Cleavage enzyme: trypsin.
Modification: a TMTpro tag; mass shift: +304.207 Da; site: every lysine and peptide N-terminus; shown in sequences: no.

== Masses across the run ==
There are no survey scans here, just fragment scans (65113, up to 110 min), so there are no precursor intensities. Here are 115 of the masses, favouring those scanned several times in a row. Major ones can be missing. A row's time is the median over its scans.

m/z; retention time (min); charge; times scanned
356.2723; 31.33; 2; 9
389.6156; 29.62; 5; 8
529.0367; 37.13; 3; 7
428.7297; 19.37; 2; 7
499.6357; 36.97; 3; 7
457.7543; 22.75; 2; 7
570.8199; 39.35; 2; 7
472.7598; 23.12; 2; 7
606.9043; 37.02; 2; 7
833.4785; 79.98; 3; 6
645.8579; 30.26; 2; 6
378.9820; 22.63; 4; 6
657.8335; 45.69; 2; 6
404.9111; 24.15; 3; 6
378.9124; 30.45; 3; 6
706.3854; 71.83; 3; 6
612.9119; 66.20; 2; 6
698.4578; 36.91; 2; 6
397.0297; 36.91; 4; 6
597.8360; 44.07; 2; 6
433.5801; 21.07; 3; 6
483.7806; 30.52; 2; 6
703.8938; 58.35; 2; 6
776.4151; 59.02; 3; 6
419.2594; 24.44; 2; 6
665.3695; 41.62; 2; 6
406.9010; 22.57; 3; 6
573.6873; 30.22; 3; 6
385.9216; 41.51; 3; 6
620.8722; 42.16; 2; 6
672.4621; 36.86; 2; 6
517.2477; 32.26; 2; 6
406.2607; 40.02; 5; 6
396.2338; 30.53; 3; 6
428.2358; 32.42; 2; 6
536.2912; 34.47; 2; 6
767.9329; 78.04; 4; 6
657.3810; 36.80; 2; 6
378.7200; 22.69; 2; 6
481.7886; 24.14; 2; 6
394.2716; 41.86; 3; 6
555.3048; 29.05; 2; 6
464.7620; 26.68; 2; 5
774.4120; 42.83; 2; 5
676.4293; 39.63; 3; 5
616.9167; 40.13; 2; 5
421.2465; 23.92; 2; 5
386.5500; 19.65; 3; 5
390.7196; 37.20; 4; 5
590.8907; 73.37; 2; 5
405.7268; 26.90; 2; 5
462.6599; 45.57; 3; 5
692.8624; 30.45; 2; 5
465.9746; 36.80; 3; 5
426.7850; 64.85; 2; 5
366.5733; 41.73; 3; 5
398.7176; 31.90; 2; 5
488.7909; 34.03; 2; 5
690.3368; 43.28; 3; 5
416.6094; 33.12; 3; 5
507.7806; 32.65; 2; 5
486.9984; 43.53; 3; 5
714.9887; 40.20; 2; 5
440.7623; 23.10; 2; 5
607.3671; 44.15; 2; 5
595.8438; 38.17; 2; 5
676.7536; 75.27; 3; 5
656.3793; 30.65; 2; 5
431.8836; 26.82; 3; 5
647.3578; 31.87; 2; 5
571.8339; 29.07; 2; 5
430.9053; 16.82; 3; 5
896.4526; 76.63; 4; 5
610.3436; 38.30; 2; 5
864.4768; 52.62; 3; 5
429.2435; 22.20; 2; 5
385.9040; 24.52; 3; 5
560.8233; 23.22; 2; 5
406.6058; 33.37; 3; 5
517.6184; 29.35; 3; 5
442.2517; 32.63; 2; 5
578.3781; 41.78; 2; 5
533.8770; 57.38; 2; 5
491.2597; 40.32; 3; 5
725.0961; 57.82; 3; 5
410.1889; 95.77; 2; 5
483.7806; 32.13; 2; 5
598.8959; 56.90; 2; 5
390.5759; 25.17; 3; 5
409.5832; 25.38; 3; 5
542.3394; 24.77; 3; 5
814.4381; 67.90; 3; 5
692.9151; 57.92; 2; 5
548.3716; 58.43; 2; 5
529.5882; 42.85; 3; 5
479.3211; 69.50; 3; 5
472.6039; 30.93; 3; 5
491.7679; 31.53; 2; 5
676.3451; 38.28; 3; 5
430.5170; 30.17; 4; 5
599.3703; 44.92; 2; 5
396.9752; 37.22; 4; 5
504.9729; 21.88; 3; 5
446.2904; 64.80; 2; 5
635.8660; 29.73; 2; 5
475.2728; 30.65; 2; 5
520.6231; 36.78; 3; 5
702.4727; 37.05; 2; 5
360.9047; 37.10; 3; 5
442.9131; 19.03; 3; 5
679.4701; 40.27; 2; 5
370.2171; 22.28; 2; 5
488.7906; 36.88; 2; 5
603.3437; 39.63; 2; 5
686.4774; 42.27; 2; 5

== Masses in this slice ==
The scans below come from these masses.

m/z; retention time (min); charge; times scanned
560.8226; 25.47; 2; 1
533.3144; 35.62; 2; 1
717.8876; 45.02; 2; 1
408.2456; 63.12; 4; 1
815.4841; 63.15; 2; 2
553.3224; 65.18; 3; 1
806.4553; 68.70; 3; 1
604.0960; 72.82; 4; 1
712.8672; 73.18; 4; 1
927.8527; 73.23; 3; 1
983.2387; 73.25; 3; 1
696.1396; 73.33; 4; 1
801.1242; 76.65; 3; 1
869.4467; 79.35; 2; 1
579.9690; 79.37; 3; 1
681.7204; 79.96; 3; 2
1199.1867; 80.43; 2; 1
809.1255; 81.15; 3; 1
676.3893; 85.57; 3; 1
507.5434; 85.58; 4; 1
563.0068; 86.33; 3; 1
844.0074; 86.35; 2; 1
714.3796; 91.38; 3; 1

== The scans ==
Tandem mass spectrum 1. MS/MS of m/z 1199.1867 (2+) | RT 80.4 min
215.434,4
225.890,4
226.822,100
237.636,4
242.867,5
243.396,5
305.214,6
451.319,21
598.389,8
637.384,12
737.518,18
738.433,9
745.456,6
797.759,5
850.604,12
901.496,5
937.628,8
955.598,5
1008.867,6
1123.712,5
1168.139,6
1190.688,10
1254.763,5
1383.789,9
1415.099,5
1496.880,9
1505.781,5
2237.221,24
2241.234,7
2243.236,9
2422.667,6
Matched peaks:
m/z 451.32: y1
m/z 637.38: y3
m/z 738.43: y4
m/z 901.50: y5
m/z 737.52: b1
m/z 850.60: b2
m/z 937.63: b3
m/z 1123.71: b4
m/z 1254.76: b5
m/z 1383.79: b6
m/z 1496.88: b7
m/z 305.21: intact tag
Top hit: KISWMEIYTGEK
ID confidence: 0.99
Alternatives: none

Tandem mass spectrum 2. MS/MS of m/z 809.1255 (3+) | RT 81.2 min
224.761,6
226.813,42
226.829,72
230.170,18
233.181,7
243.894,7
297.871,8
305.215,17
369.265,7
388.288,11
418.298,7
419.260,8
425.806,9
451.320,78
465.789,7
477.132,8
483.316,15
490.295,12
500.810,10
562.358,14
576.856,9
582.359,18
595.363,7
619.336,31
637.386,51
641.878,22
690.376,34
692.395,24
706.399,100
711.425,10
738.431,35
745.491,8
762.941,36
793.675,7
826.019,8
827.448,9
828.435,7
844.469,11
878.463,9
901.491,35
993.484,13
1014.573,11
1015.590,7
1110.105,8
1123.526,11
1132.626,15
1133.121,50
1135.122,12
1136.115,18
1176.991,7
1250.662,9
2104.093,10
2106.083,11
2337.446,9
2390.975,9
Relative to scan 1, this peptide measures about 28.00 Da heavier. Shared peaks include scan 1's y1, y3, y4 and y5.
Matched peaks:
m/z 451.32: y1
m/z 637.39: y3
m/z 738.43: y4
m/z 901.49: y5
m/z 1014.57: y6
m/z 369.27: b1++
m/z 425.81: b2++
m/z 483.32: b3++
m/z 641.88: b5++
m/z 706.40: b6++
m/z 762.94: b7++
m/z 844.47: b8++
m/z 562.36: y2-H2O
m/z 305.22: intact tag
Top hit: KIS[Formyl]WMEIYTGEK
ID confidence: 0.90
Alternatives: none

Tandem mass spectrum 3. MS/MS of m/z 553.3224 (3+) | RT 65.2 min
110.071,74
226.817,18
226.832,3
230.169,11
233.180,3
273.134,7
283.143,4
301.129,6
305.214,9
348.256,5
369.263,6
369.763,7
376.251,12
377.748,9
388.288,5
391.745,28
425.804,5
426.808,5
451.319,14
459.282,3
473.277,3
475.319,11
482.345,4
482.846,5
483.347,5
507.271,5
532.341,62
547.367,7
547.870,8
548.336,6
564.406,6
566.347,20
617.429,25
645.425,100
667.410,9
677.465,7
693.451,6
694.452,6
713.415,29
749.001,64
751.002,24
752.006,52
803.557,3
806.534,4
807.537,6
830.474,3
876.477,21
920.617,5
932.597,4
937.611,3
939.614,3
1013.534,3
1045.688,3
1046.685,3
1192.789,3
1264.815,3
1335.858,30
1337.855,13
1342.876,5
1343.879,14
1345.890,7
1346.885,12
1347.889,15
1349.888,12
Matched peaks:
m/z 451.32: y1
m/z 566.35: y2
m/z 713.42: y3
m/z 876.48: y4
m/z 1013.53: y5
m/z 507.27: y5++
m/z 376.25: b1
m/z 475.32: b2
m/z 532.34: b3
m/z 645.43: b4
m/z 391.75: b5++
m/z 473.28: b6++
m/z 548.34: y2-H2O
m/z 348.26: a1
m/z 617.43: a4
m/z 273.13: internal HY-CO
m/z 301.13: internal HY
m/z 110.07: H immonium
m/z 305.21: intact tag
Top hit: AVGLHYFS[Formyl]K
ID confidence: 0.90
Alternatives: none

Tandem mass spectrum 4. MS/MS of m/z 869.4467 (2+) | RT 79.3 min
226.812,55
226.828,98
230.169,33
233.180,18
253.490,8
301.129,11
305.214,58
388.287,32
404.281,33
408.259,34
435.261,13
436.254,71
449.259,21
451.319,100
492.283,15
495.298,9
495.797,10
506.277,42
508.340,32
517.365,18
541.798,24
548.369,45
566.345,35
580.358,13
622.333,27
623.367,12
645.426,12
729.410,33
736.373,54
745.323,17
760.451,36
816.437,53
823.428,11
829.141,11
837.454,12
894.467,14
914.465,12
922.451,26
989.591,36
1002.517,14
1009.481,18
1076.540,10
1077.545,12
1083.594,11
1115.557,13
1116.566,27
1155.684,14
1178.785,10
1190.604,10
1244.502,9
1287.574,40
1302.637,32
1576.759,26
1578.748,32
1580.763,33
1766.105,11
Matched peaks:
m/z 451.32: y1
m/z 566.35: y2
m/z 729.41: y3
m/z 816.44: y4
m/z 1002.52: y5
m/z 1116.57: y6
m/z 1302.64: y7
m/z 436.25: b1
m/z 622.33: b2
m/z 736.37: b3
m/z 922.45: b4
m/z 1009.48: b5
m/z 1287.57: b7
m/z 408.26: a1
m/z 305.21: intact tag
Top hit: MWNWSYDK
ID confidence: 0.99
Alternatives: none

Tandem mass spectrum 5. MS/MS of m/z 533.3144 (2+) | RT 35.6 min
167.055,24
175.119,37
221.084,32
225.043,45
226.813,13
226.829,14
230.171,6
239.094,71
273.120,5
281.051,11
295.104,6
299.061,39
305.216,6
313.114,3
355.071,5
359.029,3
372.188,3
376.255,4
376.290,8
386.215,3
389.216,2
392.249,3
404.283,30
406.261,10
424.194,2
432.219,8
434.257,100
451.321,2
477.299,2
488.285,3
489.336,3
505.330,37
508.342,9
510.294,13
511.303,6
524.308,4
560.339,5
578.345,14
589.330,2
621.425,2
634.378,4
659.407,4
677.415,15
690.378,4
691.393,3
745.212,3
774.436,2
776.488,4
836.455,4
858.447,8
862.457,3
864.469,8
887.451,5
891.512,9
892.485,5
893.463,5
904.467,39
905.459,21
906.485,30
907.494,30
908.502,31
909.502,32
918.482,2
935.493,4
Matched peaks:
m/z 175.12: y1
m/z 389.22: y3
m/z 488.29: y4
m/z 589.33: y5
m/z 690.38: y6
m/z 376.26: b1
m/z 477.30: b2
m/z 578.35: b3
m/z 677.42: b4
m/z 776.49: b5
m/z 891.51: b6
m/z 273.12: y2-NH3
m/z 372.19: y3-NH3
m/z 560.34: b3-H2O
m/z 659.41: b4-H2O
m/z 524.31: prec-H2O++
m/z 305.22: intact tag
Top hit: ATTVVDR
ID confidence: 0.90
Alternatives: none

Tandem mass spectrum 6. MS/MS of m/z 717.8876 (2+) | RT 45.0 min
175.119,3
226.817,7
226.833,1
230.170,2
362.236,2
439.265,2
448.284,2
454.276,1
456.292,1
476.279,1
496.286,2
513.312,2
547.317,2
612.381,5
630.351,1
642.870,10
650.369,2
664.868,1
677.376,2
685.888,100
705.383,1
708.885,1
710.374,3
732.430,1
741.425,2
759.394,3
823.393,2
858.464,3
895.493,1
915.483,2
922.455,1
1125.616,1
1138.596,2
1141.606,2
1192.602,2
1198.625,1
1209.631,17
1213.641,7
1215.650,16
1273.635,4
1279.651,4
Matched peaks:
m/z 175.12: y1
m/z 456.29: y4
m/z 513.31: y5
m/z 612.38: y6
m/z 741.43: y7
m/z 362.24: b1
m/z 476.28: b2
m/z 547.32: b3
m/z 823.39: b5
m/z 922.46: b6
m/z 439.27: y4-NH3
m/z 496.29: y5-NH3
m/z 895.49: y9-CH4SO
m/z 630.35: b4-CH4SO
m/z 759.39: b5-CH4SO
m/z 858.46: b6-CH4SO
m/z 915.48: b7-CH4SO
m/z 1125.62: b9-CH4SO
m/z 448.28: a2
m/z 685.89: prec-CH4SO++
m/z 708.89: prec-H2O++
Top hit: GNAM[Oxidation]EVGPLAR
ID confidence: 0.90
Alternatives: none

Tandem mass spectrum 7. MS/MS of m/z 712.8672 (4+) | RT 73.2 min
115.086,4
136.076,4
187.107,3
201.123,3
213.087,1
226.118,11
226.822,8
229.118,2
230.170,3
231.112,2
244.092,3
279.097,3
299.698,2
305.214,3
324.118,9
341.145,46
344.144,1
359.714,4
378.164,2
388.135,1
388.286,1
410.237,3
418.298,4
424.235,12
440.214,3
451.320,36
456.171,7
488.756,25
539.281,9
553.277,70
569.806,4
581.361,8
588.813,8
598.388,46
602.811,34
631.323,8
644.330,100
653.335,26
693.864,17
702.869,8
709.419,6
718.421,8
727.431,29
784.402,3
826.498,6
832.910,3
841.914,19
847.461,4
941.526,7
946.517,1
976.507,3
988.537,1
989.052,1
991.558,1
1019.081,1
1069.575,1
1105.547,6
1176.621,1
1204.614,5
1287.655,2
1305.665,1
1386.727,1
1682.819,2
Matched peaks:
m/z 451.32: y1
m/z 598.39: y2
m/z 299.70: y2++
m/z 727.43: y3
m/z 826.50: y4
m/z 941.53: y5
m/z 1069.58: y6
m/z 418.30: b1
m/z 581.36: b2
m/z 718.42: b3
m/z 359.71: b3++
m/z 847.46: b4
m/z 424.24: b4++
m/z 976.51: b5
m/z 488.76: b5++
m/z 1105.55: b6
m/z 553.28: b6++
m/z 1204.61: b7
m/z 602.81: b7++
m/z 1305.67: b8
m/z 653.34: b8++
m/z 702.87: b9++
m/z 784.40: b10++
m/z 1682.82: b11
m/z 841.91: b11++
m/z 709.42: y3-H2O
m/z 1287.66: b8-H2O
m/z 644.33: b8-H2O++
m/z 1386.73: b9-H2O
m/z 693.86: b9-H2O++
m/z 832.91: b11-H2O++
m/z 1176.62: a7
m/z 201.12: internal VT
m/z 213.09: internal DP
m/z 226.12: internal PQ
m/z 229.12: internal EV
m/z 244.09: internal QD
m/z 279.10: internal YD
m/z 341.15: internal DPQ
m/z 344.14: internal DVE
m/z 378.16: internal VYD
m/z 388.14: internal EEE
m/z 440.21: internal PQDV
m/z 456.17: internal DPQD
m/z 136.08: Y immonium
m/z 305.21: intact tag
Top hit: LYHEEEVTVYDPQDVEFK
ID confidence: 0.99
Alternatives: none

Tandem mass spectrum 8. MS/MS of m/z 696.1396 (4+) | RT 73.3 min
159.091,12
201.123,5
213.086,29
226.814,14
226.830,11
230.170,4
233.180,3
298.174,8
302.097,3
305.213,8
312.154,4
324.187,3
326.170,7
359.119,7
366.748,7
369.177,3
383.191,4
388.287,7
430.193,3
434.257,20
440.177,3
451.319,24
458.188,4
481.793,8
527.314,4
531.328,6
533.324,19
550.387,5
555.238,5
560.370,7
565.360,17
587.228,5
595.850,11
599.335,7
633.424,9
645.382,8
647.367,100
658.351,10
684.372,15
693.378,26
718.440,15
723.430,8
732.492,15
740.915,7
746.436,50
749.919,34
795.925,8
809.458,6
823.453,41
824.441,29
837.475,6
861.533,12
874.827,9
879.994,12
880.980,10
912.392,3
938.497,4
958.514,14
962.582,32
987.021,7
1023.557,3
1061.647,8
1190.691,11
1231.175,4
Matched peaks:
m/z 451.32: y1
m/z 565.36: y2
m/z 723.43: y4
m/z 837.48: y5
m/z 1023.56: y6
m/z 527.31: b4++
m/z 599.34: b6++
m/z 693.38: b8++
m/z 749.92: b9++
m/z 823.45: b10++
m/z 879.99: b11++
m/z 684.37: b8-H2O++
m/z 740.92: b9-H2O++
m/z 159.09: W immonium
m/z 305.21: intact tag
Top hit: SNKDGSSTIFLWNSANK
ID confidence: 0.99
Alternatives: none

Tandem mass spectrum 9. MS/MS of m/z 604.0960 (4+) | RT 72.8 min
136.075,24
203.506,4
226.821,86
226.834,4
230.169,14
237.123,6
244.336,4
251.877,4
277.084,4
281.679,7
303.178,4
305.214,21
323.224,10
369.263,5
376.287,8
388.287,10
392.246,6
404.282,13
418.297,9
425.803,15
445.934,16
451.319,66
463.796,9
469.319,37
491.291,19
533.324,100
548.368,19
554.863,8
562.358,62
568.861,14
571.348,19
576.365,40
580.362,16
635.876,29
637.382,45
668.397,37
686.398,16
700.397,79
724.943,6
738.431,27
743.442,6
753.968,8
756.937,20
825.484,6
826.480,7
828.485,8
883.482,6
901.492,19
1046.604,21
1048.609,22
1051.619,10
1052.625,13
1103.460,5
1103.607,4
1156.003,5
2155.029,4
Compared with scan 1, the neutral mass is about 16.00 Da heavier. Shared peaks include scan 1's y1, y3, y4 and y5.
Matched peaks:
m/z 451.32: y1
m/z 580.36: y2
m/z 637.38: y3
m/z 738.43: y4
m/z 901.49: y5
m/z 369.26: b1++
m/z 425.80: b2++
m/z 469.32: b3++
m/z 562.36: b4++
m/z 635.88: b5++
m/z 700.40: b6++
m/z 756.94: b7++
m/z 281.68: y2-H2O++
m/z 883.48: y5-H2O
m/z 277.08: internal M[Oxidation]E
m/z 136.08: Y immonium
m/z 305.21: intact tag
Top hit: KISWM[Oxidation]EIYTGEK
ID confidence: 0.99
Alternatives: none

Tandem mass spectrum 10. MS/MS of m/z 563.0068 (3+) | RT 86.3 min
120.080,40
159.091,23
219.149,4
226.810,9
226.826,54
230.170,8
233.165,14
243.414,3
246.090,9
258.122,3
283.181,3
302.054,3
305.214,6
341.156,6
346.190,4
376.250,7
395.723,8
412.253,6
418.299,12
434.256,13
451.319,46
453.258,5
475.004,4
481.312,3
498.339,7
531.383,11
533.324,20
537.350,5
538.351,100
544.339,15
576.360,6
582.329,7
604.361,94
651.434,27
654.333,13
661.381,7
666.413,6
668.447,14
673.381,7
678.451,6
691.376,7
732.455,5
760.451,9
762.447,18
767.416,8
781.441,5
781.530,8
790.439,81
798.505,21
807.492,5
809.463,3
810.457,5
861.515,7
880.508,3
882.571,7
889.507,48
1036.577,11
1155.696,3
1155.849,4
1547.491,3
Matched peaks:
m/z 451.32: y1
m/z 538.35: y2
m/z 651.43: y3
m/z 798.51: y4
m/z 434.26: b1
m/z 533.32: b2
m/z 604.36: b3
m/z 790.44: b4
m/z 889.51: b5
m/z 1036.58: b6
m/z 576.36: a3
m/z 762.45: a4
m/z 861.52: a5
m/z 258.12: internal AW
m/z 120.08: F immonium
m/z 159.09: W immonium
m/z 305.21: intact tag
Top hit: EVAWVFISK
ID confidence: 0.99
Alternatives: none

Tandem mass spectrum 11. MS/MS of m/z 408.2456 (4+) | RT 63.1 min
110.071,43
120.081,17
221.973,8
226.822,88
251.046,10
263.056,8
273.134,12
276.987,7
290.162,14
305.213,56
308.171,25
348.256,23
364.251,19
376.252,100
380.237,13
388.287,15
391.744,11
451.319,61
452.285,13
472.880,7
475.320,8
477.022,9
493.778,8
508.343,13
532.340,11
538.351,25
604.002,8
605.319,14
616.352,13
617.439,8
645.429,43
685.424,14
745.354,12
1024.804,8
Against scan 3, this peptide measures about 27.99 Da lighter. Recurring here: scan 3's b1, b2, b3, b4, b5++ and y1. Shifted by that mass: scan 3's y2 to 538.35, y3 to 685.42.
Matched peaks:
m/z 451.32: y1
m/z 538.35: y2
m/z 685.42: y3
m/z 376.25: b1
m/z 475.32: b2
m/z 532.34: b3
m/z 645.43: b4
m/z 391.74: b5++
m/z 348.26: a1
m/z 308.17: internal GLH
m/z 110.07: H immonium
m/z 120.08: F immonium
m/z 305.21: intact tag
Top hit: AVGLHYFSK
ID confidence: 0.99
Alternatives: none

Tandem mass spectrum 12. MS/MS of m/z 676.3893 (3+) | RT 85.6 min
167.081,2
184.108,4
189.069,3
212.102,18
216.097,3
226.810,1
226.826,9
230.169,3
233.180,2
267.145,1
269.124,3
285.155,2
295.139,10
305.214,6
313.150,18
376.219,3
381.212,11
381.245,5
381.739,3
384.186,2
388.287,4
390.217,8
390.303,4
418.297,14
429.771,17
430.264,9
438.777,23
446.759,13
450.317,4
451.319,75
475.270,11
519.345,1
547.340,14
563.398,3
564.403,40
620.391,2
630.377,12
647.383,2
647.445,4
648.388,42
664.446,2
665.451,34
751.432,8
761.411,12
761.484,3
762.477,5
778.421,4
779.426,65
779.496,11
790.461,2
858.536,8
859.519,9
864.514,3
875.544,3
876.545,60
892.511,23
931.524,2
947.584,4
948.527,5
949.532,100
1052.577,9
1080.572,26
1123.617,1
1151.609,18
Matched peaks:
m/z 451.32: y1
m/z 564.40: y2
m/z 665.45: y3
m/z 779.50: y4
m/z 876.55: y5
m/z 438.78: y5++
m/z 947.58: y6
m/z 418.30: b1
m/z 547.34: b2
m/z 648.39: b3
m/z 779.43: b4
m/z 892.51: b5
m/z 949.53: b6
m/z 1080.57: b7
m/z 1151.61: b8
m/z 647.45: y3-H2O
m/z 761.48: y4-H2O
m/z 381.25: y4-H2O++
m/z 381.74: y4-NH3++
m/z 858.54: y5-H2O
m/z 859.52: y5-NH3
m/z 429.77: y5-H2O++
m/z 430.26: y5-NH3++
m/z 630.38: b3-H2O
m/z 761.41: b4-H2O
m/z 931.52: b6-H2O
m/z 390.30: a1
m/z 519.35: a2
m/z 620.39: a3
m/z 751.43: a4
m/z 864.51: a5
m/z 1052.58: a7
m/z 1123.62: a8
m/z 184.11: internal PN-CO
m/z 189.07: internal GM
m/z 212.10: internal PN
m/z 216.10: internal NT
m/z 295.14: internal PNT-H2O
m/z 313.15: internal PNT
m/z 384.19: internal APNT
m/z 305.21: intact tag
Top hit: IETMLGMAPNTLK
ID confidence: 0.99
Alternatives: none

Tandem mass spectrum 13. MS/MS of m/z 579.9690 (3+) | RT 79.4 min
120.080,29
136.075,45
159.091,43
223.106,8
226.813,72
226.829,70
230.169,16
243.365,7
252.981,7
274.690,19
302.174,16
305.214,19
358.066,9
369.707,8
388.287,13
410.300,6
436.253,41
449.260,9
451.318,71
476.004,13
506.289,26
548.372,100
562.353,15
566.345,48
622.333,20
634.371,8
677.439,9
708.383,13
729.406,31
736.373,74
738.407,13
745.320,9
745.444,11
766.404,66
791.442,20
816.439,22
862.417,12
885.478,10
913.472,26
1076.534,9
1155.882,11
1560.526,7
The same neutral mass as scan 4, at another charge and at about the same time. Shared peaks include that scan's b1, b2, b3, y1, y2, y3 and y4.
Matched peaks:
m/z 451.32: y1
m/z 566.35: y2
m/z 729.41: y3
m/z 816.44: y4
m/z 436.25: b1
m/z 622.33: b2
m/z 736.37: b3
m/z 708.38: a3
m/z 136.08: Y immonium
m/z 159.09: W immonium
m/z 305.21: intact tag
Top hit: MWNWSYDK
ID confidence: 0.99
Alternatives: none

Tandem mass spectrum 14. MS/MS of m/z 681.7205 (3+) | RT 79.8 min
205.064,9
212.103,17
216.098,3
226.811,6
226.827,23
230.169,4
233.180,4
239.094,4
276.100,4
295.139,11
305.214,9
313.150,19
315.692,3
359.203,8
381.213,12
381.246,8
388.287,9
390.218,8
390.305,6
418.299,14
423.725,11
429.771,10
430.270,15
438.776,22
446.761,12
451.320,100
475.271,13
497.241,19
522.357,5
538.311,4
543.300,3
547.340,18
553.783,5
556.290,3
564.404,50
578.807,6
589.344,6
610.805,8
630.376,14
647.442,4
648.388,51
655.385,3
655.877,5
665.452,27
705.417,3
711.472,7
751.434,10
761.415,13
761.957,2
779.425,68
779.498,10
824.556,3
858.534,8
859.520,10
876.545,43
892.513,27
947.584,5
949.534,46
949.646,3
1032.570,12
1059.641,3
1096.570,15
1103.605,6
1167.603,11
Compared with scan 12, the neutral mass is about 15.99 Da heavier. Recurring here: scan 12's b6, y1, y2, y3, y4, y5, y5++ and y6. Shifted by that mass: that scan's b7 to 1096.57, b8 to 1167.60.
Matched peaks:
m/z 451.32: y1
m/z 564.40: y2
m/z 665.45: y3
m/z 779.50: y4
m/z 876.55: y5
m/z 438.78: y5++
m/z 947.58: y6
m/z 418.30: b1
m/z 547.34: b2
m/z 648.39: b3
m/z 779.43: b4
m/z 892.51: b5
m/z 949.53: b6
m/z 1096.57: b7
m/z 1167.60: b8
m/z 647.44: y3-H2O
m/z 381.25: y4-H2O++
m/z 858.53: y5-H2O
m/z 859.52: y5-NH3
m/z 429.77: y5-H2O++
m/z 630.38: b3-H2O
m/z 761.42: b4-H2O
m/z 1032.57: b7-CH4SO
m/z 1103.61: b8-CH4SO
m/z 390.31: a1
m/z 751.43: a4
m/z 205.06: internal GM[Oxidation]
m/z 212.10: internal PN
m/z 216.10: internal NT
m/z 276.10: internal GM[Oxidation]A
m/z 295.14: internal PNT-H2O
m/z 313.15: internal PNT
m/z 305.21: intact tag
Top hit: IETMLGM[Oxidation]APNTLK
ID confidence: 0.99
Alternatives: none

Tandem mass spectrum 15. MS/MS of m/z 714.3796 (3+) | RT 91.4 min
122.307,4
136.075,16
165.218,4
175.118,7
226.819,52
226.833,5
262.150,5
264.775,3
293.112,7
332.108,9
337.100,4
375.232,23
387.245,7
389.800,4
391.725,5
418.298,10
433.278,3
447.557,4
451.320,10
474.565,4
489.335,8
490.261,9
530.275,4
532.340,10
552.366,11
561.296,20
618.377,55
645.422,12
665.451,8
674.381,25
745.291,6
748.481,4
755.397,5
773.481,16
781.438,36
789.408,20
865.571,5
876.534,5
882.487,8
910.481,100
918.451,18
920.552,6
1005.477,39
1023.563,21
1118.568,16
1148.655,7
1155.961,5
Matched peaks:
m/z 175.12: y1
m/z 262.15: y2
m/z 375.23: y3
m/z 490.26: y4
m/z 561.30: y5
m/z 674.38: y6
m/z 789.41: y7
m/z 918.45: y8
m/z 1005.48: y9
m/z 1118.57: y10
m/z 418.30: b1
m/z 489.34: b2
m/z 618.38: b3
m/z 781.44: b4
m/z 910.48: b5
m/z 1023.56: b6
m/z 882.49: a5
m/z 293.11: internal EY
m/z 332.11: internal SED
m/z 136.08: Y immonium
Top hit: LAEYEIISEDIADLSR
ID confidence: 0.99
Alternatives: none

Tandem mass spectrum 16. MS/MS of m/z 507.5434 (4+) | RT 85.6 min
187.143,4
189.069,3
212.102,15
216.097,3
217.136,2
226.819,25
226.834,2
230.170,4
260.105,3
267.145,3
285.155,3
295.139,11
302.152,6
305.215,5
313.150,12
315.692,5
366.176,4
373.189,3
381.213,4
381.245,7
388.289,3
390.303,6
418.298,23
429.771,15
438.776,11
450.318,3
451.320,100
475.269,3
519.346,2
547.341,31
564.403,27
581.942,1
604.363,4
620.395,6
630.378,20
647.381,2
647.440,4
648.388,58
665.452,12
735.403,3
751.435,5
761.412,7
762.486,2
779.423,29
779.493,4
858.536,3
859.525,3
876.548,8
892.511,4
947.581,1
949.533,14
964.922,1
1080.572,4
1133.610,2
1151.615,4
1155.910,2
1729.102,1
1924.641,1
The same neutral mass as scan 12, at another charge and at about the same time. Recurring here: scan 12's b8, y1, y2, y3, y4, y5, y5++ and y6.
Matched peaks:
m/z 451.32: y1
m/z 564.40: y2
m/z 665.45: y3
m/z 779.49: y4
m/z 876.55: y5
m/z 438.78: y5++
m/z 947.58: y6
m/z 418.30: b1
m/z 547.34: b2
m/z 648.39: b3
m/z 779.42: b4
m/z 892.51: b5
m/z 949.53: b6
m/z 1080.57: b7
m/z 1151.62: b8
m/z 647.44: y3-H2O
m/z 381.25: y4-H2O++
m/z 858.54: y5-H2O
m/z 859.53: y5-NH3
m/z 429.77: y5-H2O++
m/z 630.38: b3-H2O
m/z 761.41: b4-H2O
m/z 1133.61: b8-H2O
m/z 390.30: a1
m/z 519.35: a2
m/z 620.40: a3
m/z 751.44: a4
m/z 189.07: internal GM
m/z 212.10: internal PN
m/z 216.10: internal NT
m/z 260.11: internal GMA
m/z 295.14: internal PNT-H2O
m/z 302.15: internal MLG
m/z 313.15: internal PNT
m/z 373.19: internal LGMA
m/z 305.22: intact tag
Top hit: IETMLGMAPNTLK
ID confidence: 0.99
Alternatives: none

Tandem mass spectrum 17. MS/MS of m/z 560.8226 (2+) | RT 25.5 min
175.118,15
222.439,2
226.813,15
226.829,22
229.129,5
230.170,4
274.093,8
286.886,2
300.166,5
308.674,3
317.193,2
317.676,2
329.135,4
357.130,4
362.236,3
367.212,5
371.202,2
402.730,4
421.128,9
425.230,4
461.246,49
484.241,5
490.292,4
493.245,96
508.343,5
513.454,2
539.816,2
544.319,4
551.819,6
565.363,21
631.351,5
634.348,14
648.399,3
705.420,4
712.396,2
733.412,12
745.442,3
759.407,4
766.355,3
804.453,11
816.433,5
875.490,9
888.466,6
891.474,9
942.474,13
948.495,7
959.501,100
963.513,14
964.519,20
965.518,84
Matched peaks:
m/z 175.12: y1
m/z 317.19: y3
m/z 544.32: y6
m/z 631.35: y7
m/z 759.41: y8
m/z 362.24: b1
m/z 490.29: b2
m/z 634.35: b4
m/z 733.41: b5
m/z 804.45: b6
m/z 875.49: b7
m/z 229.13: y2-NH3
m/z 300.17: y3-NH3
m/z 371.20: y4-NH3
m/z 705.42: a5
m/z 551.82: prec-H2O++
Top hit: GQSGVAAAR
ID confidence: 0.99
Alternatives: none

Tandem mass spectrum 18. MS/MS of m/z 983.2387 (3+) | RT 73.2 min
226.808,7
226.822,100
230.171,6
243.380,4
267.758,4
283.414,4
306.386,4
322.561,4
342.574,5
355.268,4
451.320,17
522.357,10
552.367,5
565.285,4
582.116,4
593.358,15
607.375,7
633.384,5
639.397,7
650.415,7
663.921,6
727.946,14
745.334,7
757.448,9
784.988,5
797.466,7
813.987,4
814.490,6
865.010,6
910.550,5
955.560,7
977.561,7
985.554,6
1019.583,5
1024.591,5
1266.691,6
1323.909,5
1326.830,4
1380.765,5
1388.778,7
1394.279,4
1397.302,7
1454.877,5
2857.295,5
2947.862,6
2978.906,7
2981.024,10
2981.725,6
Matched peaks:
m/z 451.32: y1
m/z 552.37: y2
m/z 639.40: y3
m/z 797.47: y5
m/z 910.55: y6
m/z 1266.69: y10
m/z 607.38: b5++
m/z 1326.83: b6
m/z 663.92: b6++
m/z 1454.88: b7
m/z 727.95: b7++
m/z 955.56: b12++
m/z 1019.58: b13++
m/z 977.56: prec-NH3+++
Top hit: AYKEILQINGGNQLSASTK
ID confidence: 0.99
Alternatives: none

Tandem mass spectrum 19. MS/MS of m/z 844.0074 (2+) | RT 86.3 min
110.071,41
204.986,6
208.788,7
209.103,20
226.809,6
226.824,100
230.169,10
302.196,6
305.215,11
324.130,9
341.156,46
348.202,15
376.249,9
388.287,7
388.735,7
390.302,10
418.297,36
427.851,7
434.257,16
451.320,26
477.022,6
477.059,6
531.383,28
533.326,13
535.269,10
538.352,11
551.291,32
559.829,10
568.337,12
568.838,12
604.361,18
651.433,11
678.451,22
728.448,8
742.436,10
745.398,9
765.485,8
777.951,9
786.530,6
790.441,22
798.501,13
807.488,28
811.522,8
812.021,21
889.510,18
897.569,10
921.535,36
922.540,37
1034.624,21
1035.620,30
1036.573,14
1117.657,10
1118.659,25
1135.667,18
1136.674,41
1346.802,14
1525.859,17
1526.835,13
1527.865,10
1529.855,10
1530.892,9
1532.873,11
The same neutral mass as scan 10, in a different charge state and at about the same time. Shared peaks include scan 10's b3, b4, b5, b6, y1, y2, y3 and y4.
Matched peaks:
m/z 451.32: y1
m/z 538.35: y2
m/z 651.43: y3
m/z 798.50: y4
m/z 897.57: y5
m/z 434.26: b1
m/z 533.33: b2
m/z 604.36: b3
m/z 790.44: b4
m/z 889.51: b5
m/z 1036.57: b6
m/z 1136.67: y7-H2O
m/z 568.84: y7-H2O++
m/z 305.22: intact tag
Top hit: EVAWVFISK
ID confidence: 0.99
Alternatives: none

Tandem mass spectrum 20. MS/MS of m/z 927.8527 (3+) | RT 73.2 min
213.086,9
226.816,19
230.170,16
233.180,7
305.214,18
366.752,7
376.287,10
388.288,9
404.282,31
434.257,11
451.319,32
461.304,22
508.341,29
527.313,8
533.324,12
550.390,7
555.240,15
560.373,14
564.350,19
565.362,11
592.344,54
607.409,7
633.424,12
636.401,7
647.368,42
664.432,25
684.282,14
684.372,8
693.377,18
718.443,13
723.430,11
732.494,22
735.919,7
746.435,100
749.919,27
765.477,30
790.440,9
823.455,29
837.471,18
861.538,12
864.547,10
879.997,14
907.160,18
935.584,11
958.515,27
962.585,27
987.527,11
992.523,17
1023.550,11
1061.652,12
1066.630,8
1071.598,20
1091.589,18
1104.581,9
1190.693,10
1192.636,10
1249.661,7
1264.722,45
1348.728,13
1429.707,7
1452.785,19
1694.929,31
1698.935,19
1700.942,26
The same neutral mass as scan 8, in a different charge state and at about the same time. Recurring here: that scan's b9++, b10++, b11++, y1, y2, y4, y5 and y6.
Matched peaks:
m/z 451.32: y1
m/z 565.36: y2
m/z 636.40: y3
m/z 723.43: y4
m/z 837.47: y5
m/z 1023.55: y6
m/z 527.31: b4++
m/z 693.38: b8++
m/z 749.92: b9++
m/z 823.46: b10++
m/z 880.00: b11++
m/z 684.37: b8-H2O++
m/z 305.21: intact tag
Top hit: SNKDGSSTIFLWNSANK
ID confidence: 0.99
Alternatives: none
Apparently also in the isolation window: VGMPTMAVTGVGK [z=2] - b2 461.30, y2 508.34, b3 592.34, y3 607.41, y4 664.43, y5 765.48, b5 790.44, y6 864.55, y7 935.58, b7 992.52, y8 1066.63, b8 1091.59, b9 1192.64, b10 1249.66, y10 1264.72, b11 1348.73, y12 1452.79

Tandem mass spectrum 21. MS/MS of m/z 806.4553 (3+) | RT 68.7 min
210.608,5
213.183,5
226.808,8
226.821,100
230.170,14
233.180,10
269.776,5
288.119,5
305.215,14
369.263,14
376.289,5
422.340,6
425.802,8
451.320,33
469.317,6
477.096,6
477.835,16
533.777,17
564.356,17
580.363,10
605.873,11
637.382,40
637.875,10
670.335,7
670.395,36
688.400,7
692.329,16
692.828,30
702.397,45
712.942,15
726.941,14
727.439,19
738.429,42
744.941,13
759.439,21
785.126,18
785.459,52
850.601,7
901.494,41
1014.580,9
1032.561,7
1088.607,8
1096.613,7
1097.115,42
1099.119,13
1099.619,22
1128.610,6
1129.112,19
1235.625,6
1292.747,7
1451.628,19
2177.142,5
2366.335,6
Against scan 9, this peptide measures about 3.99 Da heavier. The peaks in common include scan 9's b1++, b2++, b3++, y1, y2, y3, y4 and y5. Shifted by that mass, divided by the ion's charge: scan 9's b4++ to 564.36, b5++ to 637.88, b6++ to 702.40.
Matched peaks:
m/z 451.32: y1
m/z 580.36: y2
m/z 637.38: y3
m/z 738.43: y4
m/z 901.49: y5
m/z 1014.58: y6
m/z 369.26: b1++
m/z 850.60: b2
m/z 425.80: b2++
m/z 469.32: b3++
m/z 564.36: b4++
m/z 637.88: b5++
m/z 702.40: b6++
m/z 785.13: prec-CH4SO+++
m/z 288.12: internal TGE
m/z 305.22: intact tag
Top hit: KISW[Trp->Kynurenin]M[Oxidation]EIYTGEK
ID confidence: 0.90
Alternatives: none

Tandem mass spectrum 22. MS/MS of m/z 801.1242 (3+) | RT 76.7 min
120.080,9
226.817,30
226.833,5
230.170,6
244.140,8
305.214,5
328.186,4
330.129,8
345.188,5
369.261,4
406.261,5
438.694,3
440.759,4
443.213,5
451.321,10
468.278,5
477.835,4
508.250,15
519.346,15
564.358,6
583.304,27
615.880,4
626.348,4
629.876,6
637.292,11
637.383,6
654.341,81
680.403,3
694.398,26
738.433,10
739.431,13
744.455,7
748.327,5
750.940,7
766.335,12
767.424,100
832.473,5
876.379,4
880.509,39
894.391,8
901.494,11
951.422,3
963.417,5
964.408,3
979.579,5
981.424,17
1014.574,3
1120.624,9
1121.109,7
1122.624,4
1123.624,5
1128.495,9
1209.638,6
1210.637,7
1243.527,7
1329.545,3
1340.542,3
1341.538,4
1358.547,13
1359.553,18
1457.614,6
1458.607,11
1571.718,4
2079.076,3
Matched peaks:
m/z 451.32: y1
m/z 637.38: y3
m/z 738.43: y4
m/z 901.49: y5
m/z 1014.57: y6
m/z 369.26: b1++
m/z 564.36: b4++
m/z 629.88: b5++
m/z 694.40: b6++
m/z 750.94: b7++
m/z 832.47: b8++
m/z 305.21: intact tag
Top hit: KISW[Trp->Kynurenin]MEIYTGEK
ID confidence: 0.40
Alternatives: none

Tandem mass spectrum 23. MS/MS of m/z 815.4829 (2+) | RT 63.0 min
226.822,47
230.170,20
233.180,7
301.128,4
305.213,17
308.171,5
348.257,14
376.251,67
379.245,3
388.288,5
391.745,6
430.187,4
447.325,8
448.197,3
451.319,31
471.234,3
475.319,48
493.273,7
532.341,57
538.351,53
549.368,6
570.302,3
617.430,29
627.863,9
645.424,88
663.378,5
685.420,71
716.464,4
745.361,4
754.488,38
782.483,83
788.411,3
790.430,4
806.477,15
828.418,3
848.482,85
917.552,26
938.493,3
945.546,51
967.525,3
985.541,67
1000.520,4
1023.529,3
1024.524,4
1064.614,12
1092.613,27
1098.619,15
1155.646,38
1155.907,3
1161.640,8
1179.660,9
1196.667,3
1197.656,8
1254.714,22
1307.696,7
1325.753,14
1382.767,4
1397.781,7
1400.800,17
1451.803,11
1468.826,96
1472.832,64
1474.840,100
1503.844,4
Same neutral mass as scan 11, in a different charge state and at about the same time. The peaks in common include scan 11's b1, b2, b3, b4, b5++, y1, y2 and y3.
Matched peaks:
m/z 451.32: y1
m/z 538.35: y2
m/z 685.42: y3
m/z 848.48: y4
m/z 985.54: y5
m/z 493.27: y5++
m/z 1098.62: y6
m/z 1155.65: y7
m/z 1254.71: y8
m/z 627.86: y8++
m/z 376.25: b1
m/z 475.32: b2
m/z 532.34: b3
m/z 645.42: b4
m/z 782.48: b5
m/z 391.75: b5++
m/z 945.55: b6
m/z 1092.61: b7
m/z 967.53: y5-H2O
m/z 1161.64: b8-H2O
m/z 348.26: a1
m/z 447.33: a2
m/z 617.43: a4
m/z 754.49: a5
m/z 917.55: a6
m/z 1064.61: a7
m/z 806.48: prec-H2O++
m/z 301.13: internal HY
m/z 308.17: internal GLH
m/z 448.20: internal HYF
m/z 471.23: internal GLHY
m/z 305.21: intact tag
Top hit: AVGLHYFSK
ID confidence: 0.99
Alternatives: none

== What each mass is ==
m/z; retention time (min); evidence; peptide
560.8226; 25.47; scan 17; GQSGVAAAR
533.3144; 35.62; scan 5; ATTVVDR
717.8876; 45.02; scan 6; GNAM[Oxidation]EVGPLAR
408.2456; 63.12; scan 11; AVGLHYFSK
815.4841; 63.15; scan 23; AVGLHYFSK
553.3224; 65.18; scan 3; AVGLHYFS[Formyl]K
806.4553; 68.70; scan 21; KISW[Trp->Kynurenin]M[Oxidation]EIYTGEK
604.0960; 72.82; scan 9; KISWM[Oxidation]EIYTGEK
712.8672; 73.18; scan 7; LYHEEEVTVYDPQDVEFK
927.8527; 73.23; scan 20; SNKDGSSTIFLWNSANK
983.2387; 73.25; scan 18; AYKEILQINGGNQLSASTK
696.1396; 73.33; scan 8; SNKDGSSTIFLWNSANK
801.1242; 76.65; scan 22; KISW[Trp->Kynurenin]MEIYTGEK (only a guess)
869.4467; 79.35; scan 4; MWNWSYDK
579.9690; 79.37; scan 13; MWNWSYDK
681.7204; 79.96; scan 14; IETMLGM[Oxidation]APNTLK
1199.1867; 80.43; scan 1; KISWMEIYTGEK
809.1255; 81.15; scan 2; KIS[Formyl]WMEIYTGEK
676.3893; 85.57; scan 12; IETMLGMAPNTLK
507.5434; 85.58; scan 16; IETMLGMAPNTLK
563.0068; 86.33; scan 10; EVAWVFISK
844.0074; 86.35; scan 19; EVAWVFISK
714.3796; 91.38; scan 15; LAEYEIISEDIADLSR